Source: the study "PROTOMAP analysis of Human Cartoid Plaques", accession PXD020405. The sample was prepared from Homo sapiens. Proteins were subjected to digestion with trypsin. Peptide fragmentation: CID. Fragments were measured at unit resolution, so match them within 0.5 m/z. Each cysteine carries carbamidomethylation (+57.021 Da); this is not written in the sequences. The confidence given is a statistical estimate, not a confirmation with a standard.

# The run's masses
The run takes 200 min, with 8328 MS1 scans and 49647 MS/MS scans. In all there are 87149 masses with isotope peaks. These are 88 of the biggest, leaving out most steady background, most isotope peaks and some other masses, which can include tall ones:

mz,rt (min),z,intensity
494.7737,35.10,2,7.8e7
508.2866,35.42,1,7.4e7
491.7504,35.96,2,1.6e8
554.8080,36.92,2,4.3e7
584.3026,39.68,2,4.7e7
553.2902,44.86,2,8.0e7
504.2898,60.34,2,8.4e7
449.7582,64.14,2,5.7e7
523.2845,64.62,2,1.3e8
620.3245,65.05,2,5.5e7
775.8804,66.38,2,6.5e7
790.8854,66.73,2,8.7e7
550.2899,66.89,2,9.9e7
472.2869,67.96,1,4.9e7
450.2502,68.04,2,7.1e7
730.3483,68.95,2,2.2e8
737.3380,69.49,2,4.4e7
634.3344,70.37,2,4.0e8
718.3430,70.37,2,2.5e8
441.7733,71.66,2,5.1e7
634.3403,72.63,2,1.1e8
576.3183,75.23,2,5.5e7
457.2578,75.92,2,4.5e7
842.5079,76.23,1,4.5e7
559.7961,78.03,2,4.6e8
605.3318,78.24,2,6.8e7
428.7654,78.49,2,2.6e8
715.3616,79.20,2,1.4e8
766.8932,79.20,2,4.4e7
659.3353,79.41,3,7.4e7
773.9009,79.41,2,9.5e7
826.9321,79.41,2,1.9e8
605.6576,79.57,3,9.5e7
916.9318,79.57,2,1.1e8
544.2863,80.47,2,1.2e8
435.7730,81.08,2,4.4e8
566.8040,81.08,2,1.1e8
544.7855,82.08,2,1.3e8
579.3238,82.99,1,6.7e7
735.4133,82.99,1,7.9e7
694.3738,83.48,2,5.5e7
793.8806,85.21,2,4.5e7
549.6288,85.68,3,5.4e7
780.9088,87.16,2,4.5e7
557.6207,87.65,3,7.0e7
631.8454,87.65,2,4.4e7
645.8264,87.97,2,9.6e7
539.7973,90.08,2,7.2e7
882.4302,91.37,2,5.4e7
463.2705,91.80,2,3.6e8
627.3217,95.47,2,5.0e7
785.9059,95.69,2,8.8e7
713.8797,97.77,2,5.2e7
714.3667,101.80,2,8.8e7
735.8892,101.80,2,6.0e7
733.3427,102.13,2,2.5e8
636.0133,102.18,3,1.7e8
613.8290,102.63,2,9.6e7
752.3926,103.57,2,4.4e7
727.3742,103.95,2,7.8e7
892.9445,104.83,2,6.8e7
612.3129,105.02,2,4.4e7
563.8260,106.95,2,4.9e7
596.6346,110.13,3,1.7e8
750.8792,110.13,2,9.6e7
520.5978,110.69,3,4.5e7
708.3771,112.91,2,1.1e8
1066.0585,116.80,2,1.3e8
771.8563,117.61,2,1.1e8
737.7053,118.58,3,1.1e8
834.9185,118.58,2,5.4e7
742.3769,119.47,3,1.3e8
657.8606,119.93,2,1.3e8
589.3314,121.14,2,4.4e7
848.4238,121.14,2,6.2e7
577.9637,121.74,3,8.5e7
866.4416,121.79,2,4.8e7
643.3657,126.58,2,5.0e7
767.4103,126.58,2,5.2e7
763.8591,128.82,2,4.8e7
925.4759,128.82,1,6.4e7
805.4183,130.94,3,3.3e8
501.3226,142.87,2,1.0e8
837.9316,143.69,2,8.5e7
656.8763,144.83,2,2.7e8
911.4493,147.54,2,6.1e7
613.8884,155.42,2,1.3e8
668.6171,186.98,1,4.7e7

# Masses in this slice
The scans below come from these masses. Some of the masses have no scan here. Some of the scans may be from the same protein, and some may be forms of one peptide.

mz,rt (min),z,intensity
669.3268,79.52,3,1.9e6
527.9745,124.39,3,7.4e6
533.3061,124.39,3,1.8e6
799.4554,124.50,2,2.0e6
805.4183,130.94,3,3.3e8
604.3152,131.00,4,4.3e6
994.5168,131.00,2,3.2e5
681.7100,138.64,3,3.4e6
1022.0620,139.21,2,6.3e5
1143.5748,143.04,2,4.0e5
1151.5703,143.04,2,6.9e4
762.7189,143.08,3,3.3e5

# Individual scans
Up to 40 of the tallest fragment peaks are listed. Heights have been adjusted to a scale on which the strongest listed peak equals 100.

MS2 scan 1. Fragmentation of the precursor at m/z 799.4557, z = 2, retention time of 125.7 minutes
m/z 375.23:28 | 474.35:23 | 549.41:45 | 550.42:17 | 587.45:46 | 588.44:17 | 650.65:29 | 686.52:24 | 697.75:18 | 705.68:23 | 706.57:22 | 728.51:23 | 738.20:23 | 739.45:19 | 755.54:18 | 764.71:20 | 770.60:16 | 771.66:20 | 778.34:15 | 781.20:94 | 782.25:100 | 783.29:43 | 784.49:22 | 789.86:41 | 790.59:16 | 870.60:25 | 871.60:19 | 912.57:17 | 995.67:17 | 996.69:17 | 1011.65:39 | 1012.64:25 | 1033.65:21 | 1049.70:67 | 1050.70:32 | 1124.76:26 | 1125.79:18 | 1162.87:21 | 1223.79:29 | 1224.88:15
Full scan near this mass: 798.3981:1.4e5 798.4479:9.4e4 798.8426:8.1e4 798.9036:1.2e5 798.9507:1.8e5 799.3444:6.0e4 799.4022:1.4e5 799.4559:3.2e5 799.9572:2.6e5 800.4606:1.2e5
Best candidate: no confident match

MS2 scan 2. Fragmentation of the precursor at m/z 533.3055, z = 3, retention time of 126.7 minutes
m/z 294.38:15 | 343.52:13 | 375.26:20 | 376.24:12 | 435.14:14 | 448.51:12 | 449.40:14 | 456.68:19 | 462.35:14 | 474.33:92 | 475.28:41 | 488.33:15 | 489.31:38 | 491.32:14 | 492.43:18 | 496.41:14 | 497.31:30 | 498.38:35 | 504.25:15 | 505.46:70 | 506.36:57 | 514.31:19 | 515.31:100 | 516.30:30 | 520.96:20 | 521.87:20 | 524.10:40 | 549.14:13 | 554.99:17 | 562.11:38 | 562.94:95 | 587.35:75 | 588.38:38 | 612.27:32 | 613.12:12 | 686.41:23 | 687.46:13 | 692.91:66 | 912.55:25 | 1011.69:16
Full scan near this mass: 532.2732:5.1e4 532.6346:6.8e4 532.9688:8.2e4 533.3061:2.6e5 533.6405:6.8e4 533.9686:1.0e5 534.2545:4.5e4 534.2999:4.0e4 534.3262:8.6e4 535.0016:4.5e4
Best candidate: GLQH[Oxidation]LYALVLVNNK (very low)
Source protein: Biglycan (BGN, P21810), if the peptide is right
Interpreted peaks:
m/z 294.38:15 y(5)(2+) | 343.52:13 n/a | 375.26:20 y(3) | 376.24:12 n/a | 435.14:14 n/a | 448.51:12 n/a | 449.40:14 n/a | 456.68:19 b(8)(2+) | 462.35:14 n/a | 474.33:92 y(4) | 475.28:41 n/a | 488.33:15 n/a | 489.31:38 n/a | 491.32:14 n/a | 492.43:18 n/a | 496.41:14 n/a | 497.31:30 b(9)-H2O(2+) | 498.38:35 n/a | 504.25:15 n/a | 505.46:70 n/a | 506.36:57 n/a | 514.31:19 y(13)(3+) | 515.31:100 n/a | 516.30:30 n/a | 520.96:20 n/a | 521.87:20 n/a | 524.10:40 n/a | 549.14:13 n/a | 554.99:17 n/a | 562.11:38 n/a | 562.94:95 b(10)(2+) | 587.35:75 y(5) | 588.38:38 y(5) 13C | 612.27:32 b(11)(2+) | 613.12:12 n/a | 686.41:23 y(6) | 687.46:13 y(6) 13C | 692.91:66 n/a | 912.55:25 b(8) | 1011.69:16 b(9)

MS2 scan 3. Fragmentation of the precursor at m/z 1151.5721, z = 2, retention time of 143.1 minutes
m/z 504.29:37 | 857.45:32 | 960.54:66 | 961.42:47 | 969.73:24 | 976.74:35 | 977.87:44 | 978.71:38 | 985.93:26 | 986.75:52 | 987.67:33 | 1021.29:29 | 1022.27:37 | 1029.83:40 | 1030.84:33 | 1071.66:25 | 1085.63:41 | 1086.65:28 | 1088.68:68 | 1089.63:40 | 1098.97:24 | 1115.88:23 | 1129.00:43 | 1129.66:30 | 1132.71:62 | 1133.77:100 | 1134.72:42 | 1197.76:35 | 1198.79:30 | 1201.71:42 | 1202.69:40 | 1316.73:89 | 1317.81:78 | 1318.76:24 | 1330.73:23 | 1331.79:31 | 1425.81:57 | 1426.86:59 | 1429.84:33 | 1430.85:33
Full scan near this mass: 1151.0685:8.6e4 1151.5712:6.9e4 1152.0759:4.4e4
Best candidate: EISP[Oxidation]DTTLLDLQNNDISELR (very low)
Source protein: Biglycan (BGN, P21810), if the peptide is right
Interpreted peaks:
m/z 504.29:37 y(4) | 857.45:32 n/a | 960.54:66 y(8) | 961.42:47 y(8) 13C | 969.73:24 n/a | 976.74:35 n/a | 977.87:44 n/a | 978.71:38 n/a | 985.93:26 n/a | 986.75:52 n/a | 987.67:33 n/a | 1021.29:29 n/a | 1022.27:37 n/a | 1029.83:40 n/a | 1030.84:33 n/a | 1071.66:25 y(9)-NH3 | 1085.63:41 n/a | 1086.65:28 n/a | 1088.68:68 y(9) | 1089.63:40 y(9) 13C | 1098.97:24 n/a | 1115.88:23 n/a | 1129.00:43 n/a | 1129.66:30 n/a | 1132.71:62 n/a | 1133.77:100 n/a | 1134.72:42 n/a | 1197.76:35 n/a | 1198.79:30 n/a | 1201.71:42 y(10) | 1202.69:40 y(10) 13C | 1316.73:89 y(11) | 1317.81:78 y(11) 13C | 1318.76:24 n/a | 1330.73:23 n/a | 1331.79:31 n/a | 1425.81:57 n/a | 1426.86:59 n/a | 1429.84:33 y(12) | 1430.85:33 y(12) 13C

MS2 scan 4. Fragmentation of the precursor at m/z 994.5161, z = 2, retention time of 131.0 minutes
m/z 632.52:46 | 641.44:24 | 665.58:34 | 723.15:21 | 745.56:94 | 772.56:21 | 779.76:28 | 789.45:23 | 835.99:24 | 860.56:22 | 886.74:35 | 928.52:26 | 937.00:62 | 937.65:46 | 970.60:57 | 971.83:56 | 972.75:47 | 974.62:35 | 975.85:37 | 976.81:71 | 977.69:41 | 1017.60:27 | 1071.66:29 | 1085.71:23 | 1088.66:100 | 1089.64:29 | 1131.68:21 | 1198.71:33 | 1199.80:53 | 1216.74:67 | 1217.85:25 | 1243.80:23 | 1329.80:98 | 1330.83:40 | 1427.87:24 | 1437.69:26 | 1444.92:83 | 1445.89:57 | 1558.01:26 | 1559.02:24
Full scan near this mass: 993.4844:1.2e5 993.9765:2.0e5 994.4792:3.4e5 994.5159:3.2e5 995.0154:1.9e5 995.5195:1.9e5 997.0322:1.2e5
Best candidate: DTTLLDLQNNDISELRK (very high)
Source protein: Biglycan (BGN, P21810)
Interpreted peaks:
m/z 632.52:46 y(5) | 641.44:24 b(6)-H2O | 665.58:34 y(11)(2+) | 723.15:21 y(12)(2+) | 745.56:94 y(6) | 772.56:21 b(7) | 779.76:28 y(13)(2+) | 789.45:23 n/a | 835.99:24 y(14)(2+) | 860.56:22 y(7) | 886.74:35 y(15)(2+) | 928.52:26 n/a | 937.00:62 y(16)(2+) | 937.65:46 n/a | 970.60:57 n/a | 971.83:56 n/a | 972.75:47 n/a | 974.62:35 y(8) | 975.85:37 n/a | 976.81:71 n/a | 977.69:41 n/a | 1017.60:27 n/a | 1071.66:29 y(9)-NH3 | 1085.71:23 n/a | 1088.66:100 y(9) | 1089.64:29 y(9) 13C | 1131.68:21 n/a | 1198.71:33 n/a | 1199.80:53 n/a | 1216.74:67 y(10) | 1217.85:25 y(10) 13C | 1243.80:23 b(11) | 1329.80:98 y(11) | 1330.83:40 y(11) 13C | 1427.87:24 y(12)-NH3 | 1437.69:26 n/a | 1444.92:83 y(12) | 1445.89:57 y(12) 13C | 1558.01:26 y(13) | 1559.02:24 y(13) 13C

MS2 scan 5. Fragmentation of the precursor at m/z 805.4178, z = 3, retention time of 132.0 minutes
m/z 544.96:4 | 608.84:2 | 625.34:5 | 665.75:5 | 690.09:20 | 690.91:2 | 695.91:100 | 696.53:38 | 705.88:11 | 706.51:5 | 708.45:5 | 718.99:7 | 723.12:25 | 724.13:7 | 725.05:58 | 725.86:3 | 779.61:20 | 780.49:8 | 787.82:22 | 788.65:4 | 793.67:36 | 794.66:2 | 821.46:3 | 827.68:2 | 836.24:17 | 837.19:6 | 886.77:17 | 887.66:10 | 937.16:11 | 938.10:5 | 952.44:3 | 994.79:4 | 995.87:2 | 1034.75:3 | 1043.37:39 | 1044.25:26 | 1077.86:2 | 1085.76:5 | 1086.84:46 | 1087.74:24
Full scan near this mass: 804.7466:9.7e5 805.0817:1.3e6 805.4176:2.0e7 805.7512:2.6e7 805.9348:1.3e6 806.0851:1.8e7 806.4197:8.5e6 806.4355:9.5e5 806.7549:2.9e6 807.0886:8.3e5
Compared with scan 4, this peptide measures about 426.21 Da heavier. Shared peaks include that scan's y(12)(2+), y(13)(2+), y(14)(2+), y(15)(2+) and y(16)(2+).
Best candidate: EISPDTTLLDLQNNDISELRK (very high)
Source protein: Biglycan (BGN, P21810)
Interpreted peaks:
m/z 544.96:4 y(9)(2+) | 608.84:2 y(10)(2+) | 625.34:5 n/a | 665.75:5 n/a | 690.09:20 n/a | 690.91:2 n/a | 695.91:100 y(18)(3+) | 696.53:38 n/a | 705.88:11 n/a | 706.51:5 n/a | 708.45:5 n/a | 718.99:7 n/a | 723.12:25 y(12)(2+) | 724.13:7 n/a | 725.05:58 y(19)(3+) | 725.86:3 n/a | 779.61:20 y(13)(2+) | 780.49:8 n/a | 787.82:22 n/a | 788.65:4 n/a | 793.67:36 n/a | 794.66:2 n/a | 821.46:3 n/a | 827.68:2 n/a | 836.24:17 y(14)(2+) | 837.19:6 n/a | 886.77:17 y(15)(2+) | 887.66:10 n/a | 937.16:11 y(16)(2+) | 938.10:5 n/a | 952.44:3 b(9)-H2O | 994.79:4 y(17)(2+) | 995.87:2 n/a | 1034.75:3 n/a | 1043.37:39 y(18)(2+) | 1044.25:26 n/a | 1077.86:2 n/a | 1085.76:5 n/a | 1086.84:46 y(19)(2+) | 1087.74:24 n/a

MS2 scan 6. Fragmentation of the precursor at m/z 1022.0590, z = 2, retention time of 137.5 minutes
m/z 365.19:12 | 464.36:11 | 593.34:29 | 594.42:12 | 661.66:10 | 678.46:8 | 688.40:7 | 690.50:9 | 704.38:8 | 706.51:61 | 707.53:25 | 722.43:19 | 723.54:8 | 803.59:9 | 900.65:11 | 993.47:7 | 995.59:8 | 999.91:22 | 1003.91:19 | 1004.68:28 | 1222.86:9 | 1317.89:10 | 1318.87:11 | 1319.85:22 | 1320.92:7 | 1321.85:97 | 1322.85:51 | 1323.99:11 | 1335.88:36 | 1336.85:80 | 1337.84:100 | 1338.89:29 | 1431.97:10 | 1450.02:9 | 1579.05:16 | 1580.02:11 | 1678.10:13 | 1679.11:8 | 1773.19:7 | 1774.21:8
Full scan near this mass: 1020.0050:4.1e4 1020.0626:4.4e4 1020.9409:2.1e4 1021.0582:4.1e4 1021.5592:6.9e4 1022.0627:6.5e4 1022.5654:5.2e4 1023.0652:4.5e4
Best candidate: NHLVEIPP[Oxidation]NLPSSLVELR (very low) or NHLVEIP[Oxidation]PNLPSSLVELR (very low)
Source protein: Biglycan (BGN, P21810), if the peptide is right
Interpreted peaks for the leading candidate:
m/z 365.19:12 b(3) | 464.36:11 b(4) | 593.34:29 b(5) | 594.42:12 b(5) 13C | 661.66:10 n/a | 678.46:8 a(6) | 688.40:7 b(6)-H2O | 690.50:9 n/a | 704.38:8 n/a | 706.51:61 b(6) | 707.53:25 b(6) 13C | 722.43:19 n/a | 723.54:8 n/a | 803.59:9 y(7) or b(7) | 900.65:11 y(8) | 993.47:7 n/a | 995.59:8 y(9)-H2O | 999.91:22 n/a | 1003.91:19 n/a | 1004.68:28 n/a | 1222.86:9 y(11)-H2O or b(11)-H2O | 1317.89:10 n/a | 1318.87:11 n/a | 1319.85:22 y(12)-H2O | 1320.92:7 y(12)-H2O 13C | 1321.85:97 n/a | 1322.85:51 n/a | 1323.99:11 n/a | 1335.88:36 n/a | 1336.85:80 n/a | 1337.84:100 y(12) | 1338.89:29 y(12) 13C | 1431.97:10 n/a | 1450.02:9 n/a | 1579.05:16 n/a | 1580.02:11 n/a | 1678.10:13 n/a | 1679.11:8 n/a | 1773.19:7 n/a | 1774.21:8 n/a

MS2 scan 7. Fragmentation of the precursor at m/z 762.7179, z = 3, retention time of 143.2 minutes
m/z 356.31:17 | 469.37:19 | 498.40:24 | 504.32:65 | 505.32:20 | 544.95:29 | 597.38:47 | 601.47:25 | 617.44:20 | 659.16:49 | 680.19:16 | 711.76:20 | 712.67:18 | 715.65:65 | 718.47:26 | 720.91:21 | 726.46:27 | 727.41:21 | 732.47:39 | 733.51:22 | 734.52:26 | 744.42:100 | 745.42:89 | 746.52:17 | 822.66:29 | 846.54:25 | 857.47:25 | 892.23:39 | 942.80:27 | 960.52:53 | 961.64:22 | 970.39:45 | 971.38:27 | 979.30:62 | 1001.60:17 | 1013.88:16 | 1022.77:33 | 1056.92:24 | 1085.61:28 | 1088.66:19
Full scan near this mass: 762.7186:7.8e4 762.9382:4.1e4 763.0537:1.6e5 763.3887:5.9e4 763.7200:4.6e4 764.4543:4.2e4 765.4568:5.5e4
Compared with scan 5, this peptide measures about 128.10 Da lighter. Shifted by that mass, divided by the ion's charge: that scan's y(10)(2+) to 544.95 (y(9)(2+) here), y(12)(2+) to 659.16 (y(11)(2+) here), y(13)(2+) to 715.65 (y(12)(2+) here), y(15)(2+) to 822.66 (y(14)(2+) here), y(18)(2+) to 979.30 (y(17)(2+) here).
Best candidate: EISPDTTLLDLQNNDISELR (very high)
Source protein: Biglycan (BGN, P21810)
Interpreted peaks:
m/z 356.31:17 n/a | 469.37:19 n/a | 498.40:24 n/a | 504.32:65 y(4) | 505.32:20 y(4) 13C | 544.95:29 y(9)(2+) | 597.38:47 n/a | 601.47:25 y(10)(2+) | 617.44:20 y(5) | 659.16:49 y(11)(2+) | 680.19:16 n/a | 711.76:20 n/a | 712.67:18 n/a | 715.65:65 y(12)(2+) | 718.47:26 n/a | 720.91:21 b(13)(2+) | 726.46:27 b(7)-H2O | 727.41:21 n/a | 732.47:39 y(6) | 733.51:22 y(6) 13C | 734.52:26 n/a | 744.42:100 b(7) | 745.42:89 n/a | 746.52:17 n/a | 822.66:29 y(14)(2+) | 846.54:25 y(7) | 857.47:25 b(8) | 892.23:39 b(16)(2+) | 942.80:27 n/a | 960.52:53 y(8) | 961.64:22 y(8) 13C | 970.39:45 n/a | 971.38:27 n/a | 979.30:62 y(17)(2+) | 1001.60:17 n/a | 1013.88:16 n/a | 1022.77:33 y(18)(2+) | 1056.92:24 b(19)(2+) | 1085.61:28 b(10) | 1088.66:19 y(9)

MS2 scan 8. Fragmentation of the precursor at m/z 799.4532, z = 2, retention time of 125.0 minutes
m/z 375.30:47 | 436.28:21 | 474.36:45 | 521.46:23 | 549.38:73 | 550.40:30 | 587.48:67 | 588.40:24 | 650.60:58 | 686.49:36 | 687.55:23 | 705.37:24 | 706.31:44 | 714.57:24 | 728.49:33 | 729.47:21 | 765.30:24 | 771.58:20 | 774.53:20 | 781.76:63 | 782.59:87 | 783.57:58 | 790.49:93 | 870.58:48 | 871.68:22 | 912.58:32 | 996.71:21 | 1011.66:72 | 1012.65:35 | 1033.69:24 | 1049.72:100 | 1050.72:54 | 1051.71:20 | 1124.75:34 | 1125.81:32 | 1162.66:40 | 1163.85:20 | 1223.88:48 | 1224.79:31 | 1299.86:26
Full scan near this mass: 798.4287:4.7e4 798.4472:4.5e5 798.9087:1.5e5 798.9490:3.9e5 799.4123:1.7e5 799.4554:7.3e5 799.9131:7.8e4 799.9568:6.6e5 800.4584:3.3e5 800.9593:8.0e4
Best candidate: not identified

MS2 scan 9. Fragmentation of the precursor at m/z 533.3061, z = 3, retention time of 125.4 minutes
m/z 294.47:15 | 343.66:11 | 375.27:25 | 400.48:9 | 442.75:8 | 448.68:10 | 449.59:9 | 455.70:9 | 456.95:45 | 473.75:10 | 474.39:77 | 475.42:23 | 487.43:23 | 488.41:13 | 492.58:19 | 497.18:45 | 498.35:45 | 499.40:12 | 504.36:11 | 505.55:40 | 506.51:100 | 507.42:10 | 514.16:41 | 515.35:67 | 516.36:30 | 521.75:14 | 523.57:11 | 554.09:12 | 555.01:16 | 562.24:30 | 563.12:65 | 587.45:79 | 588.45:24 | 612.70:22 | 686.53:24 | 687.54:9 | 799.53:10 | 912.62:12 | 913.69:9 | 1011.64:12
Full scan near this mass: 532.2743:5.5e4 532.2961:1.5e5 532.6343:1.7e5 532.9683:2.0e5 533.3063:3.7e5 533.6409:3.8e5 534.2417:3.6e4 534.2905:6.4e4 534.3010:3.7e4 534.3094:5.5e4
Best candidate: GLQH[Oxidation]LYALVLVNNK (very low)
Source protein: Biglycan (BGN, P21810), if the peptide is right
Interpreted peaks:
m/z 294.47:15 y(5)(2+) | 343.66:11 n/a | 375.27:25 y(3) | 400.48:9 y(7)(2+) or b(7)(2+) | 442.75:8 n/a | 448.68:10 n/a | 449.59:9 n/a | 455.70:9 n/a | 456.95:45 b(8)(2+) | 473.75:10 n/a | 474.39:77 y(4) | 475.42:23 y(4) 13C | 487.43:23 n/a | 488.41:13 n/a | 492.58:19 n/a | 497.18:45 n/a | 498.35:45 n/a | 499.40:12 n/a | 504.36:11 n/a | 505.55:40 n/a | 506.51:100 b(9)(2+) | 507.42:10 n/a | 514.16:41 n/a | 515.35:67 n/a | 516.36:30 n/a | 521.75:14 n/a | 523.57:11 n/a | 554.09:12 b(10)-H2O(2+) | 555.01:16 n/a | 562.24:30 n/a | 563.12:65 b(10)(2+) | 587.45:79 y(5) | 588.45:24 y(5) 13C | 612.70:22 b(11)(2+) | 686.53:24 y(6) | 687.54:9 y(6) 13C | 799.53:10 b(7) or y(7) | 912.62:12 b(8) | 913.69:9 b(8) 13C | 1011.64:12 b(9)

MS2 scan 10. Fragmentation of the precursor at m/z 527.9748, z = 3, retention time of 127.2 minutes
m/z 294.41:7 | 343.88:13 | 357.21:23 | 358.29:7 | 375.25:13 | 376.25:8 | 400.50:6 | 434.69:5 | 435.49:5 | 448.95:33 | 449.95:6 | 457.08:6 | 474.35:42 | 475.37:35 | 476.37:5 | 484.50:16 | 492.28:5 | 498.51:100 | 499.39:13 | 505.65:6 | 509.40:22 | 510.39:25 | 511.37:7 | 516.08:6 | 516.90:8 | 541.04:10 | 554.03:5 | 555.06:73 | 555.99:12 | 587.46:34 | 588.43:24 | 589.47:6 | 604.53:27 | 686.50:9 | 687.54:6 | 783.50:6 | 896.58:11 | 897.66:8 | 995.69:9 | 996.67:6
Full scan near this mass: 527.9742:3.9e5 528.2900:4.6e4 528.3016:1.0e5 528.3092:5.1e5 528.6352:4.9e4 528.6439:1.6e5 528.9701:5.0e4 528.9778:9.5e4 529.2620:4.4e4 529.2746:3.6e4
Best candidate: GLQHLYALVLVNNK (very high)
Source protein: Biglycan (BGN, P21810)
Interpreted peaks:
m/z 294.41:7 y(5)(2+) | 343.88:13 y(6)(2+) | 357.21:23 n/a | 358.29:7 n/a | 375.25:13 y(3) | 376.25:8 n/a | 400.50:6 y(7)(2+) | 434.69:5 n/a | 435.49:5 n/a | 448.95:33 b(8)(2+) | 449.95:6 n/a | 457.08:6 n/a | 474.35:42 y(4) | 475.37:35 n/a | 476.37:5 n/a | 484.50:16 n/a | 492.28:5 n/a | 498.51:100 b(9)(2+) | 499.39:13 n/a | 505.65:6 n/a | 509.40:22 n/a | 510.39:25 n/a | 511.37:7 n/a | 516.08:6 n/a | 516.90:8 n/a | 541.04:10 n/a | 554.03:5 n/a | 555.06:73 b(10)(2+) | 555.99:12 n/a | 587.46:34 y(5) | 588.43:24 n/a | 589.47:6 n/a | 604.53:27 b(11)(2+) | 686.50:9 y(6) | 687.54:6 n/a | 783.50:6 b(7) | 896.58:11 b(8) | 897.66:8 b(8) 13C | 995.69:9 b(9) | 996.67:6 b(9) 13C

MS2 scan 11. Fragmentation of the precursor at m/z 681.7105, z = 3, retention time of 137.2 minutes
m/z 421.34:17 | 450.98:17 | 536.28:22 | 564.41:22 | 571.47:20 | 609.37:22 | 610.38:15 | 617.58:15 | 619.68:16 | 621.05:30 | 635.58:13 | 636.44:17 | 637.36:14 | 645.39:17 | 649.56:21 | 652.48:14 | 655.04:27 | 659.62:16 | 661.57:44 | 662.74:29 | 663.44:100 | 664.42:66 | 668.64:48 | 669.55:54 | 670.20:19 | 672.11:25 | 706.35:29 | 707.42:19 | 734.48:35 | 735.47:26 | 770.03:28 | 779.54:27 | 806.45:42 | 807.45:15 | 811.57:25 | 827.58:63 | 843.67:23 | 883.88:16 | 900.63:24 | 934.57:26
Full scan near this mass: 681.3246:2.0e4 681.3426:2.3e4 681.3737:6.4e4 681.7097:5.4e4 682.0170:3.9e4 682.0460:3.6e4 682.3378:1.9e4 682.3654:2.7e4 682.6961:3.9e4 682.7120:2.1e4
Best candidate: no peptide assigned

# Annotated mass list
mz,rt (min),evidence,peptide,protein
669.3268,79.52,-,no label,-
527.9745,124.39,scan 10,GLQHLYALVLVNNK,BGN
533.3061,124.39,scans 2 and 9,GLQH[Oxidation]LYALVLVNNK (only a guess),"BGN, if the peptide is right"
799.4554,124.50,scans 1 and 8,no label,-
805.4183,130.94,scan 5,EISPDTTLLDLQNNDISELRK,BGN
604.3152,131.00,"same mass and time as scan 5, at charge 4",EISPDTTLLDLQNNDISELRK,BGN
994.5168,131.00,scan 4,DTTLLDLQNNDISELRK,BGN
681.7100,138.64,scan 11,no label,-
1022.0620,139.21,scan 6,NHLVEIPP[Oxidation]NLPSSLVELR (only a guess),"BGN, if the peptide is right"
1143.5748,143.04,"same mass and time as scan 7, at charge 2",EISPDTTLLDLQNNDISELR,BGN
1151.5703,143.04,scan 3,EISP[Oxidation]DTTLLDLQNNDISELR (only a guess),"BGN, if the peptide is right"
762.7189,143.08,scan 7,EISPDTTLLDLQNNDISELR,BGN

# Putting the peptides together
- Scans 4, 5, 7 and 10: 4 peptides of Biglycan (BGN, P21810). These scans cover residues 87-107 and 112-125 of its 368 residues. Scans 2, 3, 6 and 9 may belong here too.